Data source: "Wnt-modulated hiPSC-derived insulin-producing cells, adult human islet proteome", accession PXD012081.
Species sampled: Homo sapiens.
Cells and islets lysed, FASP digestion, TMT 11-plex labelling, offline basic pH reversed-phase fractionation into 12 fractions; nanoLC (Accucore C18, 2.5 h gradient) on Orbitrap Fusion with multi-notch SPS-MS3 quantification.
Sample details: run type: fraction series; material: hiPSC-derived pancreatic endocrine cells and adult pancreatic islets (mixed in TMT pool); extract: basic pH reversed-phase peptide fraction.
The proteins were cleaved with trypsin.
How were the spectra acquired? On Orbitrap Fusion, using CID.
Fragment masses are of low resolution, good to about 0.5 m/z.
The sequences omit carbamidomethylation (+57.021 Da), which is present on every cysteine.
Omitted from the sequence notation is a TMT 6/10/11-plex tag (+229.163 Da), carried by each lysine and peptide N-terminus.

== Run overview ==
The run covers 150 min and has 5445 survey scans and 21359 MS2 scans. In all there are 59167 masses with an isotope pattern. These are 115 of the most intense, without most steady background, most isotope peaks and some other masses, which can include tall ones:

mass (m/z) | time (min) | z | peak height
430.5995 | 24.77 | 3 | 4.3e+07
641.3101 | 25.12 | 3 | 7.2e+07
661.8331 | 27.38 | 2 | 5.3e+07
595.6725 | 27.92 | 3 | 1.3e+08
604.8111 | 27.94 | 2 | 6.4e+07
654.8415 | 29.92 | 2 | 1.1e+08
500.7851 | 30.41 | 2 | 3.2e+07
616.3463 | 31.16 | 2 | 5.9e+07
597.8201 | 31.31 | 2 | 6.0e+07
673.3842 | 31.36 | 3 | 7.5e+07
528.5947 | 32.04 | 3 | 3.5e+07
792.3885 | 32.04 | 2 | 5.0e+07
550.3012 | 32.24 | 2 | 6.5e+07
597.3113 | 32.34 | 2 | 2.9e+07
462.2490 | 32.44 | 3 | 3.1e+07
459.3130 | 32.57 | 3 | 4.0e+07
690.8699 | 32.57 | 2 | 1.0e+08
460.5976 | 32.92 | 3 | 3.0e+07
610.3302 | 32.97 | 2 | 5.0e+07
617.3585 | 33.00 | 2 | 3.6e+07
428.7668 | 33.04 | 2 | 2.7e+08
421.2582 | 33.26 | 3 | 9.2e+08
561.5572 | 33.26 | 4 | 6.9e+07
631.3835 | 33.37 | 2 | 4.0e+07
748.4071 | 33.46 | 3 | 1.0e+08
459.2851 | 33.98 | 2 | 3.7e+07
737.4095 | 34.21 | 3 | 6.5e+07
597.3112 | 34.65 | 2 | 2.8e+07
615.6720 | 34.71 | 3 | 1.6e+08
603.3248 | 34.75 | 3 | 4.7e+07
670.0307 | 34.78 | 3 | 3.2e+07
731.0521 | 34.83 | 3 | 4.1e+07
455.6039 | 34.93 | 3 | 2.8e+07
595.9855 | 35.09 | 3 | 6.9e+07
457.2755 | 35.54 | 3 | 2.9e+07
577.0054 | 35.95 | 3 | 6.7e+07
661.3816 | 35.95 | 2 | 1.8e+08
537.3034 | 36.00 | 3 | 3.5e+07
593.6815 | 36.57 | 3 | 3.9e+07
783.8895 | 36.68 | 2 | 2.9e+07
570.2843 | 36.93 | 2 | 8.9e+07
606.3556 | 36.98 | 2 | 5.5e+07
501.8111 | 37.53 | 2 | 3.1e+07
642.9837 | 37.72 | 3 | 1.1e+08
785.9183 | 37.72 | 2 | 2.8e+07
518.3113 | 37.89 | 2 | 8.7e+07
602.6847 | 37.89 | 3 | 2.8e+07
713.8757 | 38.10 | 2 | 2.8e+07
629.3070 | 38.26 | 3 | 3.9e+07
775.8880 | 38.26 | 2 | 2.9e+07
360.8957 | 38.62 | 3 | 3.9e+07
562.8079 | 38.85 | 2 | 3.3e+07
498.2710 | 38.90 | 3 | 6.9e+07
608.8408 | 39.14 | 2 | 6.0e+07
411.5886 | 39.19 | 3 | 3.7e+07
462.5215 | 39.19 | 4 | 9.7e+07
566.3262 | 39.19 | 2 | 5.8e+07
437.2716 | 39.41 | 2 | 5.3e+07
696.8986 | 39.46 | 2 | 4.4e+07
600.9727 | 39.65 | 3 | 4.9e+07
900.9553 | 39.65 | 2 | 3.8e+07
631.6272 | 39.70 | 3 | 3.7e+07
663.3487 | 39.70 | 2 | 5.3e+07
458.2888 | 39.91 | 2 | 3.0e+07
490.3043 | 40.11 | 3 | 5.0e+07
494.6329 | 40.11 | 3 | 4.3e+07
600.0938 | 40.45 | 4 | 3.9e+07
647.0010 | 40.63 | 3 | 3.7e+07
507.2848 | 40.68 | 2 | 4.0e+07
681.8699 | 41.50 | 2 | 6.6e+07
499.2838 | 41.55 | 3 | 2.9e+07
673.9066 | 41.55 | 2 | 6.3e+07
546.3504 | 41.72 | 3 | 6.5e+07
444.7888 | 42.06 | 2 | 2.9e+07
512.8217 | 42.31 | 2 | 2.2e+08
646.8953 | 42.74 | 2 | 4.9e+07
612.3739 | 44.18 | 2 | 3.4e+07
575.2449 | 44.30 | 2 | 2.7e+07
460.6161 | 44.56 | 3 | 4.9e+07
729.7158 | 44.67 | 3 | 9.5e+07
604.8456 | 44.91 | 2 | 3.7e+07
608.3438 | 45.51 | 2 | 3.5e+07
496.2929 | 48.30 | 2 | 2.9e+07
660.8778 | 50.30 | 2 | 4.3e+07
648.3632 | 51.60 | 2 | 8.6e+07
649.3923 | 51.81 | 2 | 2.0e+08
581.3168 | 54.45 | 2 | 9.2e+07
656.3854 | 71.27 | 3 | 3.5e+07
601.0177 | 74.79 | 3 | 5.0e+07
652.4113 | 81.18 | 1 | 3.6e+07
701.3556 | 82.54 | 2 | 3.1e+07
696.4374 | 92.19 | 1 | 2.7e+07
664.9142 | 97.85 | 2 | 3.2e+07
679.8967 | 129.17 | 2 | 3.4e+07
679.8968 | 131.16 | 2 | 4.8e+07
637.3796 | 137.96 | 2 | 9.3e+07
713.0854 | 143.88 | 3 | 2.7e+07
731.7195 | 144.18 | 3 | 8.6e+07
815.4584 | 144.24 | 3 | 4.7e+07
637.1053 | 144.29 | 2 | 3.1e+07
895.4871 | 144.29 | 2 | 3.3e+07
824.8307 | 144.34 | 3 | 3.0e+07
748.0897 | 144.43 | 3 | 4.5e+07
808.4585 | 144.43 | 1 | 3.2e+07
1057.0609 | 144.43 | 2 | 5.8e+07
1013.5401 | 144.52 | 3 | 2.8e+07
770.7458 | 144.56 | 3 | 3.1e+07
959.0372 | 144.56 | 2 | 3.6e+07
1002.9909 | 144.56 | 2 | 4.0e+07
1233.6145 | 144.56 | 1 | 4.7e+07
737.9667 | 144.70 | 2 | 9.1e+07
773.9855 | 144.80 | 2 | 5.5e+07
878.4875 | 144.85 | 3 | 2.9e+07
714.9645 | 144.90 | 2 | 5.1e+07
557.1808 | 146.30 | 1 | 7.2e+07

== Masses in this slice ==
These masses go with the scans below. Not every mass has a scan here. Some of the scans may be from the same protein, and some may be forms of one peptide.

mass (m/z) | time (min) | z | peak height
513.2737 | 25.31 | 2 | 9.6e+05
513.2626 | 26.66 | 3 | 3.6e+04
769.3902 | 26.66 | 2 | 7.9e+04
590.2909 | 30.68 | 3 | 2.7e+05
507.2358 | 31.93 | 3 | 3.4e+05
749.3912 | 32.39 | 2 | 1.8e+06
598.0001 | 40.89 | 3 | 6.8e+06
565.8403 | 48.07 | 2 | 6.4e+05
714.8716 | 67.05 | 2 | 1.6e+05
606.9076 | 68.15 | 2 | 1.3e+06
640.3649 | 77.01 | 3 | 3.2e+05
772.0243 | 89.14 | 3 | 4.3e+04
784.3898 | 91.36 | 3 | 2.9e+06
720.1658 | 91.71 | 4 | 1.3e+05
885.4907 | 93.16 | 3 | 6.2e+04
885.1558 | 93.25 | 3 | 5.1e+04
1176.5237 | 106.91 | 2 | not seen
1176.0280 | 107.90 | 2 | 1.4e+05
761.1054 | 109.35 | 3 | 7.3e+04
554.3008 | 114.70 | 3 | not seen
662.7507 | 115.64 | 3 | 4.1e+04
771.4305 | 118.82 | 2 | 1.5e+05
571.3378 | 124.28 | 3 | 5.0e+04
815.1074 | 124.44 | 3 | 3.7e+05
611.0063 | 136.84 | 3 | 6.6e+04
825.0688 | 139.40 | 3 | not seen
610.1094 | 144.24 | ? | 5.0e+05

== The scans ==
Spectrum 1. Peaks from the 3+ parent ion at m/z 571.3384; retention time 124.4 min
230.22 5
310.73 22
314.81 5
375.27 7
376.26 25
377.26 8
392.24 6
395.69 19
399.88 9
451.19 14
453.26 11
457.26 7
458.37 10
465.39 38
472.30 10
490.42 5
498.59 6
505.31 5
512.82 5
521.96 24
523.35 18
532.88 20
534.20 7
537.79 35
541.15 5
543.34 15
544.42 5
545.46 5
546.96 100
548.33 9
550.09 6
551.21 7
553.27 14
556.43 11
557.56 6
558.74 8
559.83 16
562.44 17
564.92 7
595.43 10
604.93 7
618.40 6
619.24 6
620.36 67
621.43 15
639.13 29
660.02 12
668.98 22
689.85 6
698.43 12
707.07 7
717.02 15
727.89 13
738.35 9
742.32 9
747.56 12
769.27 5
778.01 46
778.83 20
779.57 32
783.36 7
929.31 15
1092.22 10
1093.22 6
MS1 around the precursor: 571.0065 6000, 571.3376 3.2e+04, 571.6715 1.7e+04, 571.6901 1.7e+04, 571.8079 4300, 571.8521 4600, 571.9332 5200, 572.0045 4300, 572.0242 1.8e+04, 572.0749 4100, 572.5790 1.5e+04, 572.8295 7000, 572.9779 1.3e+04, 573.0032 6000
ID: RLEVAMYPFK
Estimated probability: 99%
From: Selenoprotein N (SELENON, Q9NZV5)
Annotated peaks:
- 310.73: y3(2+)
- 314.81: b3(2+)
- 376.26: y1
- 377.26: y1 13C
- 392.24: y4(2+)
- 399.88: b5(2+)
- 465.39: b6(2+)
- 505.31: y2-H2O
- 523.35: y2
- 537.79: b7-H2O(2+)
- 546.96: b7(2+)
- 595.43: b8(2+)
- 620.36: y3
- 621.43: y3 13C
- 660.02: b9-H2O(2+)
- 668.98: b9(2+)
- 783.36: y4

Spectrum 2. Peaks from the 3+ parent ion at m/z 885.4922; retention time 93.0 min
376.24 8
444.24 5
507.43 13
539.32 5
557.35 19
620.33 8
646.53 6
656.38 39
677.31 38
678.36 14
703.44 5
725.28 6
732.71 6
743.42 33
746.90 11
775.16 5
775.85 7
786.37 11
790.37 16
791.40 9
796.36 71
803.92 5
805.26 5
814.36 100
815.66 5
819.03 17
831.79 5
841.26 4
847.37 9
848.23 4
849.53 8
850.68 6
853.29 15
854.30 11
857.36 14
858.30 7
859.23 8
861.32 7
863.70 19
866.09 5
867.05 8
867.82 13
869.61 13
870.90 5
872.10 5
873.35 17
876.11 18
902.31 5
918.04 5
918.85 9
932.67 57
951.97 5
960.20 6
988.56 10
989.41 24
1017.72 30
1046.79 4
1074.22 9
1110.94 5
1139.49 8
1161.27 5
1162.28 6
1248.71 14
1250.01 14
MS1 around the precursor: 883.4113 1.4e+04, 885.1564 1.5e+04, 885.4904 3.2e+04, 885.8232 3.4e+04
ID: KSSGAGGGSGSGGSGSGGLIGLMK at M+1
Estimated probability: 99%
From: E3 ubiquitin-protein ligase CBL (CBL, P22681)
Annotated peaks:
- 376.24: y1
- 507.43: y2
- 620.33: y3
- 656.38: b2-H2O
- 677.31: y4
- 678.36: y4 13C
- 703.44: b13(2+)
- 743.42: b3-H2O
- 746.90: b14(2+)
- 790.37: y5
- 791.40: y5 13C
- 819.03: b16(2+)
- 847.37: b17(2+)
- 876.11: b18(2+)
- 918.85: y20(2+)
- 932.67: b19(2+)
- 989.41: b20(2+)
- 1017.72: y8 or b21(2+)
- 1074.22: b22(2+)
- 1139.49: b23(2+)
- 1248.71: y11

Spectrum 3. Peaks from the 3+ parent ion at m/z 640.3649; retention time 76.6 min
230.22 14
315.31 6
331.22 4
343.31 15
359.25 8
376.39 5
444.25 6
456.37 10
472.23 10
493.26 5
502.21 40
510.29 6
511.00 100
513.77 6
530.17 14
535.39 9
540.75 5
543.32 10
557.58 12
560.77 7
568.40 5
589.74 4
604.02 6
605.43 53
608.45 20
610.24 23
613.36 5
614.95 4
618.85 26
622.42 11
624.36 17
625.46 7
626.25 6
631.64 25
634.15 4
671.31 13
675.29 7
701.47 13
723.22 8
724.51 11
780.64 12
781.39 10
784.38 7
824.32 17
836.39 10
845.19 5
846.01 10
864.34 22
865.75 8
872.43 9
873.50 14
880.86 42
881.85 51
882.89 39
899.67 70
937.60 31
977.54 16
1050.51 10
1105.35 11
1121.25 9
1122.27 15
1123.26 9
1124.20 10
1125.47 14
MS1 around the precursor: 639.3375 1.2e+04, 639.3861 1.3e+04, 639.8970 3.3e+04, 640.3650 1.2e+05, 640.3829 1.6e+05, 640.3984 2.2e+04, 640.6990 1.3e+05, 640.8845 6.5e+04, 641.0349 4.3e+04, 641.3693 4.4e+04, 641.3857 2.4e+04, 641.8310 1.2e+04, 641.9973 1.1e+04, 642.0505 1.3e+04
ID: ELAQLDQSICKR
Estimated probability: 98%
From: Divergent protein kinase domain 2A (DIPK2A, Q8NDZ4)
Annotated peaks:
- 331.22: a1
- 359.25: b1
- 444.25: a2
- 472.23: b2
- 511.00: y6(2+)
- 543.32: b3
- 568.40: y7(2+)
- 605.43: b9-H2O(2+)
- 671.31: b4
- 675.29: y3-NH3
- 724.51: y10(2+)
- 781.39: y11(2+)
- 784.38: b5
- 899.67: b6

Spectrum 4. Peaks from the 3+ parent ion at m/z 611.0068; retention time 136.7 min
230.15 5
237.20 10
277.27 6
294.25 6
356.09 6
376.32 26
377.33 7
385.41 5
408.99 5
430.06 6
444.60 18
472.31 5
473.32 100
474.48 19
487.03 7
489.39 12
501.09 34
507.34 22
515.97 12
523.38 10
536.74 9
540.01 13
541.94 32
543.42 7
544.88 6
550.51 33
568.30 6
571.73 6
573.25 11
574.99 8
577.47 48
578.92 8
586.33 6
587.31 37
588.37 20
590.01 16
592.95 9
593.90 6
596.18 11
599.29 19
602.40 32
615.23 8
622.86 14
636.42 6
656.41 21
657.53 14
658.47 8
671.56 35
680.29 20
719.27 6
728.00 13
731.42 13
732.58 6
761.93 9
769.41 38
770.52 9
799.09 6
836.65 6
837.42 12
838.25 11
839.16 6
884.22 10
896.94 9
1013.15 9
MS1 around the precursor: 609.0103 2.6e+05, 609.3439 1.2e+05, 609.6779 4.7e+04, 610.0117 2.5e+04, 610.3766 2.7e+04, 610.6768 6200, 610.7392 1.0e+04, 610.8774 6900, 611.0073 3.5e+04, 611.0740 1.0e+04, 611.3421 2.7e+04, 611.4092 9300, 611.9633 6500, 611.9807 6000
ID: LEALLDECANPK
Estimated probability: 99%
From: Divergent protein kinase domain 2A (DIPK2A, Q8NDZ4)
Annotated peaks:
- 237.20: y2(2+)
- 294.25: y3(2+)
- 376.32: y1
- 377.33: y1 13C
- 472.31: b2
- 473.32: y2
- 507.34: b7(2+)
- 543.42: b3
- 587.31: y3 or b8(2+)
- 622.86: b9(2+)
- 656.41: b4
- 680.29: y10(2+) or b10(2+)
- 769.41: b5
- 770.52: b5 13C

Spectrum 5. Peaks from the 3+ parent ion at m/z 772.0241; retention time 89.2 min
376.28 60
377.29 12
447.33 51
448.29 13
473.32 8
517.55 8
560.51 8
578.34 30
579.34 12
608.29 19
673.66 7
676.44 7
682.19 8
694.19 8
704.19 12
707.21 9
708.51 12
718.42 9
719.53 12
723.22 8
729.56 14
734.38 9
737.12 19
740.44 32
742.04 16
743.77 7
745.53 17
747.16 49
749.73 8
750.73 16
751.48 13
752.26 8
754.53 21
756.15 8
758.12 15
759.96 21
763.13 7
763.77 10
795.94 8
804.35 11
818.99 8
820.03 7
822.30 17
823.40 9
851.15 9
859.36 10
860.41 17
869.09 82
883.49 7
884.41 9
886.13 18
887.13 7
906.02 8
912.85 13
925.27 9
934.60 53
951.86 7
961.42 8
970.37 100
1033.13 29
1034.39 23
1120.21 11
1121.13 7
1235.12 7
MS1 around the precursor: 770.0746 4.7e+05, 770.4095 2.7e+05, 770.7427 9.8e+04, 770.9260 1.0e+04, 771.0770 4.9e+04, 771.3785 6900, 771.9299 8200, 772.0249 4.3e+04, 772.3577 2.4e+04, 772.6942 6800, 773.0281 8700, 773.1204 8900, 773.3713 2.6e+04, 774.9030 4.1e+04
ID: GYSAYDFSDQEDEMAK
Estimated probability: 99%
From: Cathepsin O (CTSO, P43234)
Annotated peaks:
- 376.28: y1
- 377.29: y1 13C
- 447.33: y2
- 448.29: y2 13C
- 578.34: y3
- 579.34: y3 13C
- 608.29: b4
- 682.19: b10(2+)
- 707.21: y4
- 747.16: b11(2+)
- 804.35: b12(2+) or y5-H2O
- 822.30: y5
- 823.40: y5 13C
- 869.09: b13(2+)
- 934.60: b14(2+)
- 970.37: b15(2+)

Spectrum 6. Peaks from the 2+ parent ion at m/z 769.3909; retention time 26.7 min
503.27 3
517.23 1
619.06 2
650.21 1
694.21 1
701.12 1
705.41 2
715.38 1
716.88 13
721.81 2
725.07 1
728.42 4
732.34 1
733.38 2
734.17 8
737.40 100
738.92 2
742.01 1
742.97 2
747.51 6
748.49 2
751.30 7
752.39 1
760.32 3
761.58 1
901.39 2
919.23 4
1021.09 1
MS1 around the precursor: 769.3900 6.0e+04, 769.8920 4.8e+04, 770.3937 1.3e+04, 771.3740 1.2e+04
ID: ASETSTIPAM(ox)ER
Estimated probability: 90%
From: Acyl-CoA dehydrogenase family member 10 (ACAD10, Q6JQN1)
Annotated peaks:
- 760.32: prec-H2O(2+)
- 919.23: b7

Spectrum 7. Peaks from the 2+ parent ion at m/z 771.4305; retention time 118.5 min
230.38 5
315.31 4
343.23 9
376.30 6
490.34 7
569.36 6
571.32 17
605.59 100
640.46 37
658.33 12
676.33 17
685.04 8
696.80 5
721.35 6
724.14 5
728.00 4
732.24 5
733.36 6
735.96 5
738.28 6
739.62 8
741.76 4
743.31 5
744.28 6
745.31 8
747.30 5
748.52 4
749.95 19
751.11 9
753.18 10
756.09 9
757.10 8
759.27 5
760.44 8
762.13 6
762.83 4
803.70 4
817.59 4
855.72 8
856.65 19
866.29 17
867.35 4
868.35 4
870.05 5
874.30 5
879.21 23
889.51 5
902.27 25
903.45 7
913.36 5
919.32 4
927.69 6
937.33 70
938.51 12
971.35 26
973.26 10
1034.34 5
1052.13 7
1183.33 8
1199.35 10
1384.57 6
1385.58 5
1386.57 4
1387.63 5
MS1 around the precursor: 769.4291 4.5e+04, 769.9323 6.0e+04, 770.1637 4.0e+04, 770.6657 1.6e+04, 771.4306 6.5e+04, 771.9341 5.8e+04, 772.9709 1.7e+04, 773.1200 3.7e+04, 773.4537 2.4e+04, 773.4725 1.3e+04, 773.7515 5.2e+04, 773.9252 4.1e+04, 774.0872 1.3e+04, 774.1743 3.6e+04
ID: LFDAPEAPLPSR
Estimated probability: 99%
From: Serine/threonine-protein kinase mTOR (MTOR, P42345)
Annotated peaks:
- 343.23: b1
- 490.34: b2
- 569.36: y5
- 640.46: y6
- 658.33: b4-H2O
- 676.33: b4
- 745.31: a5
- 866.29: y8
- 867.35: y8 13C
- 874.30: a6
- 902.27: b6
- 903.45: b6 13C
- 919.32: y9-H2O
- 937.33: y9
- 938.51: y9 13C
- 973.26: b7
- 1034.34: y10-H2O
- 1183.33: b9
- 1199.35: y11

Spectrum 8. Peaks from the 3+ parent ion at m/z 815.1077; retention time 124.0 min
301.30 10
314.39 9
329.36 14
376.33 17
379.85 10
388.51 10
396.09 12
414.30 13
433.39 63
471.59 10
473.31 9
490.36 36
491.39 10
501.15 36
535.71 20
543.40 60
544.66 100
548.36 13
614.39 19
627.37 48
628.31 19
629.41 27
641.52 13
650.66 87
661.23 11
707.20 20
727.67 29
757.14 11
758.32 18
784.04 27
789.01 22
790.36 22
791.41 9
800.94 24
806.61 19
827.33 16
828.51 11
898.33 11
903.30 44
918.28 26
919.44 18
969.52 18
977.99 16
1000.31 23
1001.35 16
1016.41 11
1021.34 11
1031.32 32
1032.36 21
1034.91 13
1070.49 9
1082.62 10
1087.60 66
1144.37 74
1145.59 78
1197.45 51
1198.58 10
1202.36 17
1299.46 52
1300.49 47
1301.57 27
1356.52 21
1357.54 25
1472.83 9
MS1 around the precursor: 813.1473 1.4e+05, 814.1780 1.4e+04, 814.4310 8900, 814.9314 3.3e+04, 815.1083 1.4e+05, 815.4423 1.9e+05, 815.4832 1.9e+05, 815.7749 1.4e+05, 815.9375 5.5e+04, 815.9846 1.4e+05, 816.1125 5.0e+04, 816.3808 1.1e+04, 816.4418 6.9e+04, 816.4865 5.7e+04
ID: ASIQECILPDSPLYHNK
Estimated probability: 99%
From: Sphingomyelin phosphodiesterase 4 (SMPD4, Q9NXE4)
Annotated peaks:
- 376.33: y1
- 471.59: y10(3+)
- 473.31: a3 or y2-NH3
- 490.36: y2
- 491.39: y2 13C
- 501.15: b3
- 627.37: y3
- 628.31: y3 13C
- 629.41: b4
- 650.66: y9(2+)
- 707.20: y10(2+)
- 758.32: b5
- 790.36: y4
- 791.41: y4 13C
- 827.33: b13(2+)
- 903.30: y5
- 918.28: b6
- 919.44: b6 13C
- 1000.31: y6
- 1001.35: y6 13C
- 1031.32: b7
- 1032.36: b7 13C
- 1034.91: b16(2+)
- 1070.49: y7-NH3
- 1087.60: y7
- 1144.37: b8
- 1202.36: y8
- 1299.46: y9
- 1300.49: y9 13C
- 1356.52: b10

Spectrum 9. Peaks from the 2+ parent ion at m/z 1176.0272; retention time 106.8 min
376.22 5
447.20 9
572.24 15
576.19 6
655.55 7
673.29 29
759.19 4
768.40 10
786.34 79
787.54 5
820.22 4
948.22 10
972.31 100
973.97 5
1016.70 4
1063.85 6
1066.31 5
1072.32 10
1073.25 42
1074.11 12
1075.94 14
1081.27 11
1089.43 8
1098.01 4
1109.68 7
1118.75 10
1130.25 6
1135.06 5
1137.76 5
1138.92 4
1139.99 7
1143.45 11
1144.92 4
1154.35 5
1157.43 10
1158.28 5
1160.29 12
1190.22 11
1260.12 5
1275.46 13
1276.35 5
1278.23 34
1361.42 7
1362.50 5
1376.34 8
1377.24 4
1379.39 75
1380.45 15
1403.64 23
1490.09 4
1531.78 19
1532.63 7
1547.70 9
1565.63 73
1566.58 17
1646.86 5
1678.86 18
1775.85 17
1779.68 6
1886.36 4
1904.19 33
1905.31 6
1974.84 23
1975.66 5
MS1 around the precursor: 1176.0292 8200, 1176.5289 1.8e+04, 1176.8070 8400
ID: DNLTLWTSDQQDEEAGEGN
Estimated probability: 99%
From: 14-3-3 protein eta (YWHAH, Q04917)
Annotated peaks:
- 376.22: y4
- 447.20: y5
- 572.24: b3
- 576.19: y6
- 673.29: b4
- 768.40: b5-H2O
- 786.34: b5
- 820.22: y8
- 948.22: y9
- 972.31: b6
- 1073.25: b7
- 1074.11: b7 13C
- 1143.45: b8-NH3
- 1160.29: b8
- 1275.46: b9
- 1276.35: b9 13C
- 1278.23: y12
- 1361.42: y13-H2O
- 1379.39: y13
- 1380.45: y13 13C
- 1403.64: b10
- 1531.78: b11
- 1532.63: b11 13C
- 1565.63: y14
- 1566.58: y14 13C
- 1646.86: b12
- 1678.86: y15
- 1775.85: b13
- 1779.68: y16

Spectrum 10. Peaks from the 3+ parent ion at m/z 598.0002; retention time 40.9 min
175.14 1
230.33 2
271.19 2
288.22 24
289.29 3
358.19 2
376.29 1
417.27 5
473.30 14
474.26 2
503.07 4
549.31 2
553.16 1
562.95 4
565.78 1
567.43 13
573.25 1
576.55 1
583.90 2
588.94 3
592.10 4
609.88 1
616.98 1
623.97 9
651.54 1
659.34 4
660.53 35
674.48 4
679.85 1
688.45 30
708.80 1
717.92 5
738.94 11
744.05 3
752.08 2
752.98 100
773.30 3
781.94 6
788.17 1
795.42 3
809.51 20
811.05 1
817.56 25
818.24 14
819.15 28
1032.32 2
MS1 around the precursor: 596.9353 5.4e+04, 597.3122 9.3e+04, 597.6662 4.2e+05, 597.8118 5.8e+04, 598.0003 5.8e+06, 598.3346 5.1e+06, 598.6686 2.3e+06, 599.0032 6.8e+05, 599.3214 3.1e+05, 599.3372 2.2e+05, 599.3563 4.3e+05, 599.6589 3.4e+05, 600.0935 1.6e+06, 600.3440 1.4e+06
ID: QDSSKELEELR
Estimated probability: 99%
From: Spliceosome associated factor 3, U4/U6 recycling protein (SART3, Q15020)
Annotated peaks:
- 271.19: y2-NH3
- 288.22: y2
- 358.19: b1
- 417.27: y3
- 473.30: b2
- 474.26: b2 13C
- 503.07: b5(2+)
- 567.43: b6(2+)
- 592.10: prec-H2O(3+)
- 623.97: b7(2+)
- 659.34: y5
- 660.53: y9(2+)
- 688.45: b8(2+)
- 717.92: y10(2+)
- 744.05: b9-H2O(2+)
- 752.98: b9(2+)
- 809.51: b10(2+)

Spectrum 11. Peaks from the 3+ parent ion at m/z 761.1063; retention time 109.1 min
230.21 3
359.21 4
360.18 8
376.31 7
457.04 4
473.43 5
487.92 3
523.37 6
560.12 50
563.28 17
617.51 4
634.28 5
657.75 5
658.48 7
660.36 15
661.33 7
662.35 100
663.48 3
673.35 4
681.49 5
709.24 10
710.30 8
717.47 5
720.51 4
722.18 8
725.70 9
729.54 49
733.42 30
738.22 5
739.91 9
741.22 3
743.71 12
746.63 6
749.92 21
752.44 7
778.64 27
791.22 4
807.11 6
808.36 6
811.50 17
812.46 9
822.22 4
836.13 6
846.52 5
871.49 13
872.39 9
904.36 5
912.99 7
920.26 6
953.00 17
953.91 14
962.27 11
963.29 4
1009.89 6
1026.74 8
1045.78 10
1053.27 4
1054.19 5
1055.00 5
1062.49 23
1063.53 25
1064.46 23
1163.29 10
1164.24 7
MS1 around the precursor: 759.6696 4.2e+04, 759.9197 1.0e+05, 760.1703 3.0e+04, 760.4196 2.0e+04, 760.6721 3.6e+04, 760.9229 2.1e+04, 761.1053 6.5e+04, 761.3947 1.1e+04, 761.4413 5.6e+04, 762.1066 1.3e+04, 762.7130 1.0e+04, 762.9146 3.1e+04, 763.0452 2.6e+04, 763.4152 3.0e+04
ID: EVSDFIQDSGQIKK
Estimated probability: 99%
From: Sperm-associated antigen 7 (SPAG7, O75391)
Annotated peaks:
- 376.31: y1
- 487.92: y4(2+)
- 560.12: y6(2+)
- 660.36: b4
- 661.33: b4 13C
- 681.49: y8(2+)
- 709.24: b11-H2O(2+)
- 733.42: y2
- 811.50: y10(2+)
- 846.52: y3
- 920.26: b6
- 962.27: y13(2+)
- 1163.29: b8
- 1164.24: b8 13C

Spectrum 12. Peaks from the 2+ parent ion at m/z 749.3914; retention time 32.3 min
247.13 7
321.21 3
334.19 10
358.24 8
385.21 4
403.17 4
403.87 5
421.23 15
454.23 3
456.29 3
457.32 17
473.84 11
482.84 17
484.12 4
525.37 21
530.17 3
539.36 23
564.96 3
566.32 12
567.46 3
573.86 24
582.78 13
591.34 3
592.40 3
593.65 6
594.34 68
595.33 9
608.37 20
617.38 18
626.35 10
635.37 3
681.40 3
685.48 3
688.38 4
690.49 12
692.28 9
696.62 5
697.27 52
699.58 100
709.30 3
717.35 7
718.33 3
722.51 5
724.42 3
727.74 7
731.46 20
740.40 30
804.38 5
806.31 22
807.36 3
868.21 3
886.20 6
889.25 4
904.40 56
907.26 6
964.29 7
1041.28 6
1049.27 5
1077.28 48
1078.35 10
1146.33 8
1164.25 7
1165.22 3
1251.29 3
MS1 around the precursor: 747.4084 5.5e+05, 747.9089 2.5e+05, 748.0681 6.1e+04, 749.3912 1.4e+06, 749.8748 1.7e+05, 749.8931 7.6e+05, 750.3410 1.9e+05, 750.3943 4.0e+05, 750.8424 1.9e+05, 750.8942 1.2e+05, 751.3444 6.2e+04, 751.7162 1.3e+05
ID: none found

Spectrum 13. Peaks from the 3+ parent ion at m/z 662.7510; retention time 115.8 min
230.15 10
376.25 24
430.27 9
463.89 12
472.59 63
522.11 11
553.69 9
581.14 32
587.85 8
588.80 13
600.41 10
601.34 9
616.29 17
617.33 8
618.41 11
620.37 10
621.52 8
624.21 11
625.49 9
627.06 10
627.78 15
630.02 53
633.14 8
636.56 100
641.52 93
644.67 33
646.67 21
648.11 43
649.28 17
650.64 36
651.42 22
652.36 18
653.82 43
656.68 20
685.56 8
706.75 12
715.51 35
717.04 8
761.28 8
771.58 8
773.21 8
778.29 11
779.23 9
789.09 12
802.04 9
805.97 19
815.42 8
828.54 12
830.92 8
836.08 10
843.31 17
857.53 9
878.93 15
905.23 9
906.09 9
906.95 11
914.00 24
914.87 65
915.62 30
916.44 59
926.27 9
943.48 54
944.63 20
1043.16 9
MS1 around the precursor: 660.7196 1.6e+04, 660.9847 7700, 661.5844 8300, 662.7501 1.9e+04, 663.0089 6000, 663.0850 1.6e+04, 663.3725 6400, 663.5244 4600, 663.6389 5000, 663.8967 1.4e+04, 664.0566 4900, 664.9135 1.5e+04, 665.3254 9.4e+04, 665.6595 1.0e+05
ID: AEWVQTVPLKK
Estimated probability: 99%
From: Serine/threonine-protein kinase MRCK gamma (CDC42BPG, Q6DT37)
Annotated peaks:
- 376.25: y1
- 430.27: b2
- 472.59: b6(2+) or y4(2+)
- 522.11: y5(2+) or b7(2+)
- 616.29: b3
- 617.33: b3 13C
- 636.56: y7(2+)
- 715.51: b4 or y2-H2O
- 805.97: b10(2+)
- 828.54: y3-H2O
- 843.31: b5 or y10(2+)
- 943.48: y4
- 944.63: y4 13C

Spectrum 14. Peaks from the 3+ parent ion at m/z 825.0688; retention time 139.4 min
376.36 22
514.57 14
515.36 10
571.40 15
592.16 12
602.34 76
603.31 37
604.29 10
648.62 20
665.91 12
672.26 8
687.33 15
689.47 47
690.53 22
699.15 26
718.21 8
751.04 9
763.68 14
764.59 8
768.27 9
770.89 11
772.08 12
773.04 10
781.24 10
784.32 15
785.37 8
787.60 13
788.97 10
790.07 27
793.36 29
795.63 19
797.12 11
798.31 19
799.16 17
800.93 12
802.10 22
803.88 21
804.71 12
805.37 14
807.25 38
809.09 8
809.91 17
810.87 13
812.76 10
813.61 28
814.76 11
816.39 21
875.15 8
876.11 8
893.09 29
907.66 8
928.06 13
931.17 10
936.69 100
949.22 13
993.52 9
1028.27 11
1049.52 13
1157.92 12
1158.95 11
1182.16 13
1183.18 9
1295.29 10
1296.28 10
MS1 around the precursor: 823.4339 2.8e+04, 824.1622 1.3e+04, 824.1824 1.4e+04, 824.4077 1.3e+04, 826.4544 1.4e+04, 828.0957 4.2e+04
ID: M(ox)FAEEEAELTQEMSPEK
Estimated probability: 85%
From: Nucleotide exchange factor SIL1 (SIL1, Q9H173)
Annotated peaks:
- 376.36: y1
- 592.16: b8(2+)
- 602.34: y3
- 603.31: y3 13C
- 648.62: b9(2+)
- 689.47: y4
- 690.53: y4 13C
- 699.15: b10(2+)
- 893.09: b13(2+)
- 936.69: b14(2+)

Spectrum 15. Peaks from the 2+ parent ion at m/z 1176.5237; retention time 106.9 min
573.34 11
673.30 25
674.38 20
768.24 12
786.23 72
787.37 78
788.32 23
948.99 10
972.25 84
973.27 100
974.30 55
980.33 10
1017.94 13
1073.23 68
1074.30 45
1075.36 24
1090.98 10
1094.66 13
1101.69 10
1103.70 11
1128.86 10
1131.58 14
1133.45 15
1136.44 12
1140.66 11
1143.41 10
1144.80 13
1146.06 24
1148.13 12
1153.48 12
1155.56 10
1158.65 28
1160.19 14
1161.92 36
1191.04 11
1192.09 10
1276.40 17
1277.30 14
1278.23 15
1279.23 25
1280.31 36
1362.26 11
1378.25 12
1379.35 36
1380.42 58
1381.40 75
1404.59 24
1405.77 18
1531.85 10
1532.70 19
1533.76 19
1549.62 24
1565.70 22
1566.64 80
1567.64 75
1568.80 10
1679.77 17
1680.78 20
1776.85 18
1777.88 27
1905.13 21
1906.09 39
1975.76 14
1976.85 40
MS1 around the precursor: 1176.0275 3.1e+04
Relative to scan 9, the neutral mass is about 0.99 Da heavier. The peaks in common include that scan's y12, y13 and y14.
ID: DN(deam)LTLWTSDQQDEEAGEGN
Estimated probability: 75%
Close rivals: DNLTLWTSDQ(deam)QDEEAGEGN - 15%
The peaks do not settle the modification site.
From: 14-3-3 protein eta (YWHAH, Q04917)
Annotated peaks under the best match:
- 573.34: b3
- 787.37: b5
- 788.32: b5 13C
- 973.27: b6
- 974.30: b6 13C
- 1133.45: a8
- 1143.41: b8-H2O
- 1276.40: b9
- 1277.30: b9 13C
- 1278.23: y12
- 1379.35: y13
- 1404.59: b10
- 1405.77: b10 13C
- 1532.70: b11
- 1533.76: b11 13C
- 1565.70: y14
- 1776.85: b13
- 1976.85: b15

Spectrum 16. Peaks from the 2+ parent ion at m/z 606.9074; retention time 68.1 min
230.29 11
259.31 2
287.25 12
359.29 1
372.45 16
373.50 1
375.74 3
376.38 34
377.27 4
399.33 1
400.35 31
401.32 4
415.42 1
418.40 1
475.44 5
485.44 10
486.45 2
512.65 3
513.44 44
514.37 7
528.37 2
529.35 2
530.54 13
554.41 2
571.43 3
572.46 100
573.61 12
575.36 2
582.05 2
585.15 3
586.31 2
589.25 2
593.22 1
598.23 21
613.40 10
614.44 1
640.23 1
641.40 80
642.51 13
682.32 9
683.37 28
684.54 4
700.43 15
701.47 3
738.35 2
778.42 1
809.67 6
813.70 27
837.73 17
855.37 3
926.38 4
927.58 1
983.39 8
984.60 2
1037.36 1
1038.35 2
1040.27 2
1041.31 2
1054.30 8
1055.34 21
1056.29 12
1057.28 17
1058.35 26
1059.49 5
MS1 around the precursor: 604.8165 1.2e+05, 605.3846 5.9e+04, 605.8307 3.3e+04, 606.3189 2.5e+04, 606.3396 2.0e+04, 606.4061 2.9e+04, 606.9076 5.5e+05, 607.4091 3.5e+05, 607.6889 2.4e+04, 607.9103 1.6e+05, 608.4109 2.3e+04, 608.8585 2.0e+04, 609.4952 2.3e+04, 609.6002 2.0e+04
ID: GLLQPVK
Estimated probability: 99%
From: Nucleolar protein 6 (NOL6, Q9H6R4)
Annotated peaks:
- 259.31: a1
- 287.25: b1
- 372.45: a2
- 376.38: y1
- 377.27: y1 13C
- 400.35: b2
- 401.32: b2 13C
- 475.44: y2
- 485.44: a3
- 513.44: b3
- 514.37: b3 13C
- 554.41: y3-H2O
- 572.46: y3
- 573.61: y3 13C
- 598.23: prec-H2O(2+)
- 641.40: b4
- 642.51: b4 13C
- 700.43: y4
- 701.47: y4 13C
- 809.67: a6
- 813.70: y5
- 837.73: b6

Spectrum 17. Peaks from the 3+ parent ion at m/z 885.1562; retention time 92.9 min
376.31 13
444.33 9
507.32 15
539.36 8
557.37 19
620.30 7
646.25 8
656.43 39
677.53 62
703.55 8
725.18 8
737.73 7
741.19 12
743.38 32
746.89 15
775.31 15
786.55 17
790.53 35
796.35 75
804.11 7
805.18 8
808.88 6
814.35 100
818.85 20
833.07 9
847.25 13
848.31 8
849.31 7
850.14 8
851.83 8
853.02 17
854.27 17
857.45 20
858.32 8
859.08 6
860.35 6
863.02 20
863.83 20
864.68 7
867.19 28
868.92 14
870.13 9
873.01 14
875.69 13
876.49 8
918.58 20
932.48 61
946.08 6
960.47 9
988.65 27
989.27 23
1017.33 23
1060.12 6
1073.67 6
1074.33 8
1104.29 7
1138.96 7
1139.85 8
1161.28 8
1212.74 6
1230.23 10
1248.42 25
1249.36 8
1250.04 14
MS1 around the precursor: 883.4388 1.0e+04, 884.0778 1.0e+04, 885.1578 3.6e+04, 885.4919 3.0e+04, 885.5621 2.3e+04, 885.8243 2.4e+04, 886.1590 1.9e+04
ID: KSSGAGGGSGSGGSGSGGLIGLMK
Estimated probability: 99%
From: E3 ubiquitin-protein ligase CBL (CBL, P22681)
Annotated peaks:
- 376.31: y1
- 507.32: y2
- 620.30: y3
- 656.43: b2-H2O
- 677.53: y4
- 703.55: b13(2+)
- 743.38: b3-H2O
- 746.89: b14(2+)
- 775.31: b15(2+)
- 790.53: y5
- 818.85: b16(2+)
- 854.27: y18(2+)
- 867.19: b18-H2O(2+)
- 918.58: y20(2+) or a6
- 932.48: b19(2+)
- 960.47: y7
- 989.27: b20(2+)
- 1074.33: b22(2+)
- 1139.85: b23(2+)

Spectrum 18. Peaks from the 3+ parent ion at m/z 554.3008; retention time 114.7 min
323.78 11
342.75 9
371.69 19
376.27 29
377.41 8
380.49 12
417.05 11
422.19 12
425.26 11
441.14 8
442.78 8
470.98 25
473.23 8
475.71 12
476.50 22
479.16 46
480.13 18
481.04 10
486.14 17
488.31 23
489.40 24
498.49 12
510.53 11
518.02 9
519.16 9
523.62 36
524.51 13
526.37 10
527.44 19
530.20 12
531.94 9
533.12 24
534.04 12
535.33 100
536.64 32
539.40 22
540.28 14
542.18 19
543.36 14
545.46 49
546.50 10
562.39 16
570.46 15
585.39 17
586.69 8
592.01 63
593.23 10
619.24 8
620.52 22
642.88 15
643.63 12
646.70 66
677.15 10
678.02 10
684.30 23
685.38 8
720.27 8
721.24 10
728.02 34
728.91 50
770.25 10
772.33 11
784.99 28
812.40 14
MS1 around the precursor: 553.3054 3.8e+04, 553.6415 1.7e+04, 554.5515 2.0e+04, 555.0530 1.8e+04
ID: LELVQQELGSCR
Estimated probability: 99%
From: AN1-type zinc finger protein 3 (ZFAND3, Q9H8U3)
Annotated peaks:
- 422.19: y3
- 425.26: y7(2+)
- 470.98: b6(2+)
- 479.16: y4
- 480.13: y4 13C
- 489.40: y8(2+)
- 535.33: b7(2+)
- 585.39: b3
- 592.01: b8(2+) or y5
- 620.52: b9(2+)
- 684.30: b4
- 685.38: b4 13C
- 721.24: y6
- 812.40: b5

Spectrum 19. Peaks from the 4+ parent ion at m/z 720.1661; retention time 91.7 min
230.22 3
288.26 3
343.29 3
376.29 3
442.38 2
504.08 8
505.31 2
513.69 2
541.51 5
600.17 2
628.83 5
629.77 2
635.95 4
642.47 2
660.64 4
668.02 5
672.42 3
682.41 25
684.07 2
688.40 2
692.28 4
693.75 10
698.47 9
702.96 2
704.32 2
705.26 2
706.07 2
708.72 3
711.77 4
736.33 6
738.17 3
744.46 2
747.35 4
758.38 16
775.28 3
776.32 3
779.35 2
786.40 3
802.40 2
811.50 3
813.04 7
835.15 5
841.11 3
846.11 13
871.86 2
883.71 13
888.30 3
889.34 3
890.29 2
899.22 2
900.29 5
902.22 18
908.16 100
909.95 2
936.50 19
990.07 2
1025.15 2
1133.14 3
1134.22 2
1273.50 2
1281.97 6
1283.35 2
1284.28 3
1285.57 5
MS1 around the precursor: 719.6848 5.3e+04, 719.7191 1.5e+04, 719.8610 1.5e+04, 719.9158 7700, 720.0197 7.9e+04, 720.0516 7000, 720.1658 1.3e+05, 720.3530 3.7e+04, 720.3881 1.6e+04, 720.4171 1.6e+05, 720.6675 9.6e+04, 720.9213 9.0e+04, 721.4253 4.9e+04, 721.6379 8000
ID: LVTENLKEEPMESGKEK
Estimated probability: 99%
From: Anoctamin-10 (ANO10, Q9NW15)
Annotated peaks:
- 343.29: b1
- 376.29: y1
- 442.38: b2
- 504.08: y5(2+)
- 672.42: b4
- 682.41: y8(2+)
- 693.75: b8(2+)
- 698.47: y12(3+)
- 758.38: b9(2+) or a5
- 786.40: b5
- 811.50: y10(2+)
- 846.11: y16(3+)
- 936.50: b12(2+)

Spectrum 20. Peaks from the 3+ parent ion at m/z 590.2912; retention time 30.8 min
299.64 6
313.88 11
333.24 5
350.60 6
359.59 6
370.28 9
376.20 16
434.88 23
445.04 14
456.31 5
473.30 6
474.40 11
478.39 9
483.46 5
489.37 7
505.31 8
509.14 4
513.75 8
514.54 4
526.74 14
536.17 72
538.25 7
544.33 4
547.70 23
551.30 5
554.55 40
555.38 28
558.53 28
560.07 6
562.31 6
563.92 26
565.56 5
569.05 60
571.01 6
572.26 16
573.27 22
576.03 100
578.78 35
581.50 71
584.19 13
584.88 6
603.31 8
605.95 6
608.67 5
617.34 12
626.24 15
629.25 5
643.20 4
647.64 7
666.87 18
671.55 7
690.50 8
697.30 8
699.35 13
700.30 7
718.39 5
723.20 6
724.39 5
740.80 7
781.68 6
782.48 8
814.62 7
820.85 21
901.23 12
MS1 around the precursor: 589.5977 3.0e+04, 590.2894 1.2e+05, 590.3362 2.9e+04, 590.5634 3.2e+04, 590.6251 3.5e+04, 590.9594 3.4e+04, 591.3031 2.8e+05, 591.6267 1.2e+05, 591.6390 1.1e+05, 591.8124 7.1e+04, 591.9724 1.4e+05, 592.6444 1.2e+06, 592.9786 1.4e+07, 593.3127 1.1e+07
ID: DGSHLESDYCK
Estimated probability: 99%
From: A disintegrin and metalloproteinase with thrombospondin motifs 9 (ADAMTS9, Q9P2N4)
Annotated peaks:
- 313.88: b4(2+)
- 370.28: b5(2+)
- 376.20: y1
- 434.88: b6(2+)
- 478.39: b7(2+)
- 526.74: b8-H2O(2+)
- 536.17: y2
- 572.26: y7(2+)
- 584.19: prec-H2O(3+)
- 617.34: b9(2+)
- 626.24: b4
- 697.30: b10(2+)
- 699.35: y3
- 700.30: y3 13C
- 901.23: y5

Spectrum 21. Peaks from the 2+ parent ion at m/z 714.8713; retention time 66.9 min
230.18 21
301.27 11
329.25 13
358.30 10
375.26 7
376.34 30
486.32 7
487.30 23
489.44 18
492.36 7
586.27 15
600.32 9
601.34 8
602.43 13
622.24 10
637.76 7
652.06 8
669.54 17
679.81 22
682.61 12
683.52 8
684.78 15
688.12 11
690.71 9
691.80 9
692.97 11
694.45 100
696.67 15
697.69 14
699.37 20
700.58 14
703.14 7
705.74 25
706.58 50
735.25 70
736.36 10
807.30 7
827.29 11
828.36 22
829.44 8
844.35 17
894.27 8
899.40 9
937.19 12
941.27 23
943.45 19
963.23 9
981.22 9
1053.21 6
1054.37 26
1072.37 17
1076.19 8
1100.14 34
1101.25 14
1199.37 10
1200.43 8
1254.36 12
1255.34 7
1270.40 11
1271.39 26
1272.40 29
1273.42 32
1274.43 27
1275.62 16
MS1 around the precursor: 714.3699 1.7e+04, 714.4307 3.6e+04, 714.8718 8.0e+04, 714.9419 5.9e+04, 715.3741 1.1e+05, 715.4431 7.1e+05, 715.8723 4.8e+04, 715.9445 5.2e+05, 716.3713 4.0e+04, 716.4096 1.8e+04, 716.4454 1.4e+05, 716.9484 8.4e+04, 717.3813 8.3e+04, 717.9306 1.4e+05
ID: VYSDLSSICR
Estimated probability: 99%
From: Cysteine-rich secretory protein LCCL domain-containing 1 (CRISPLD1, Q9H336)
Annotated peaks:
- 301.27: a1
- 329.25: b1
- 492.36: b2
- 622.24: y5
- 694.45: b4
- 705.74: prec-H2O(2+)
- 706.58: prec-NH3(2+)
- 735.25: y6
- 736.36: y6 13C
- 807.30: b5
- 894.27: b6
- 937.19: y8
- 981.22: b7
- 1100.14: y9
- 1101.25: y9 13C
- 1254.36: b9
- 1255.34: b9 13C

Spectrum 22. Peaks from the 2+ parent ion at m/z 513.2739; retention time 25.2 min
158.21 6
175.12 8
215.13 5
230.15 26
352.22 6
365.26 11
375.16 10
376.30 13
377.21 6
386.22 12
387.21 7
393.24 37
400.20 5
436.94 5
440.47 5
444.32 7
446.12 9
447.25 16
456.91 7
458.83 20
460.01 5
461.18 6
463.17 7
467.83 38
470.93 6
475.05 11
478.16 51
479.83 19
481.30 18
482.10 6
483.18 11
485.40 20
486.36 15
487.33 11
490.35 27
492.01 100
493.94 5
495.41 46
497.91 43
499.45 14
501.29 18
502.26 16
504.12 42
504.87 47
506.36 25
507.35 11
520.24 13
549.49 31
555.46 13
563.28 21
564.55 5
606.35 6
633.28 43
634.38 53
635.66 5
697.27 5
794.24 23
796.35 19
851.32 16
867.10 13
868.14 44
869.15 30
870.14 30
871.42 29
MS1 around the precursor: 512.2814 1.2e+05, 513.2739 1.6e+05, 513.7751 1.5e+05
ID: YLGACGR
Estimated probability: 99%
From: Divergent protein kinase domain 2A (DIPK2A, Q8NDZ4)
Annotated peaks:
- 175.12: y1
- 215.13: y2-NH3
- 365.26: a1
- 375.16: y3-NH3
- 393.24: b1
- 446.12: y4-NH3
- 463.17: y4
- 478.16: a2
- 504.12: prec-H2O(2+)
- 506.36: b2
- 507.35: b2 13C
- 520.24: y5
- 563.28: b3
- 606.35: a4
- 633.28: y6
- 634.38: b4
- 851.32: b6

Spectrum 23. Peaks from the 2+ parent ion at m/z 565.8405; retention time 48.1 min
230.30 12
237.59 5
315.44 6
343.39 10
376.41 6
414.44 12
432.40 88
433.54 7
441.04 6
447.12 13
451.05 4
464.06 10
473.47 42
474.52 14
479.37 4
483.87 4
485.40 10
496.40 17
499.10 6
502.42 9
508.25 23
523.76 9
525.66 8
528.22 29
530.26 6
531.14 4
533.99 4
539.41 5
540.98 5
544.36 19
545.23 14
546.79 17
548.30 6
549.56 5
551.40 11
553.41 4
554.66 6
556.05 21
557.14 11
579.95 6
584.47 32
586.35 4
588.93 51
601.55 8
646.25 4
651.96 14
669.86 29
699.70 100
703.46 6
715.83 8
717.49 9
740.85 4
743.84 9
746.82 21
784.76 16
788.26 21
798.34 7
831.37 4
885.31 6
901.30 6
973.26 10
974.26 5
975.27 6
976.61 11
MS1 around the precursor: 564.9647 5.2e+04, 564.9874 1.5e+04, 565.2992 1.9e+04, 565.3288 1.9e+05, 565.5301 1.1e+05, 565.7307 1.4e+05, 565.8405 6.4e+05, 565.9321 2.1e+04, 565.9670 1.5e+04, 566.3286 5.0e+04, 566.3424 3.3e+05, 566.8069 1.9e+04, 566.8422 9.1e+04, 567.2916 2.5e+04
ID: LAAVDVSAR
Estimated probability: 99%
From: Epiplakin (EPPK1, P58107)
Annotated peaks:
- 343.39: b1
- 414.44: b2
- 432.40: y4
- 433.54: y4 13C
- 485.40: b3
- 530.26: y5-NH3
- 584.47: b4
- 699.70: b5
- 717.49: y7
- 788.26: y8

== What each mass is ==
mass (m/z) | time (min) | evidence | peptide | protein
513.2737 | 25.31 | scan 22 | YLGACGR | DIPK2A
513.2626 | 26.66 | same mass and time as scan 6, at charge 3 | ASETSTIPAM(ox)ER | ACAD10
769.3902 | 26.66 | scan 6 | ASETSTIPAM(ox)ER | ACAD10
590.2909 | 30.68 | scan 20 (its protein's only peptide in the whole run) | DGSHLESDYCK | ADAMTS9 (rests on one peptide)
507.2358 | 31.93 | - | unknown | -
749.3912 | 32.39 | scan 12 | unknown | -
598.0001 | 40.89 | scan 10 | QDSSKELEELR | SART3
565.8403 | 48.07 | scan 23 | LAAVDVSAR | EPPK1
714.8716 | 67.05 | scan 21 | VYSDLSSICR | CRISPLD1
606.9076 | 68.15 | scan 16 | GLLQPVK | NOL6
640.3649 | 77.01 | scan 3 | ELAQLDQSICKR | DIPK2A
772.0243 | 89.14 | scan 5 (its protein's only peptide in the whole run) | GYSAYDFSDQEDEMAK | CTSO (rests on one peptide)
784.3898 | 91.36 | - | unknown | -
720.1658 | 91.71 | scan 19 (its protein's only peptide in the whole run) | LVTENLKEEPMESGKEK | ANO10 (rests on one peptide)
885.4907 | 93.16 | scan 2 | KSSGAGGGSGSGGSGSGGLIGLMK at M+1 | CBL
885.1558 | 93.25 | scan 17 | KSSGAGGGSGSGGSGSGGLIGLMK | CBL
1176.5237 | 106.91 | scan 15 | DN(deam)LTLWTSDQQDEEAGEGN (site uncertain) | YWHAH
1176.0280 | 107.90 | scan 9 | DNLTLWTSDQQDEEAGEGN | YWHAH
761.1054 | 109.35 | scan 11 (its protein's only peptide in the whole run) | EVSDFIQDSGQIKK | SPAG7 (rests on one peptide)
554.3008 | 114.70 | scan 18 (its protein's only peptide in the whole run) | LELVQQELGSCR | ZFAND3 (rests on one peptide)
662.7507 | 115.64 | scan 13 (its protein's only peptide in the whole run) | AEWVQTVPLKK | CDC42BPG (rests on one peptide)
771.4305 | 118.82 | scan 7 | LFDAPEAPLPSR | MTOR
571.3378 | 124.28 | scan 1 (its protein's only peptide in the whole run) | RLEVAMYPFK | SELENON (rests on one peptide)
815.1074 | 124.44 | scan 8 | ASIQECILPDSPLYHNK | SMPD4
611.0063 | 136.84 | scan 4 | LEALLDECANPK | DIPK2A
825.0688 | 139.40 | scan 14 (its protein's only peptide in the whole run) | M(ox)FAEEEAELTQEMSPEK | SIL1 (rests on one peptide)
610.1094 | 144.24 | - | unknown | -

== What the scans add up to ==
- Scans 3, 4 and 22: 3 peptides of Divergent protein kinase domain 2A (DIPK2A, Q8NDZ4). These scans cover residues 117-128, 232-238 and 395-406 of its 430 residues.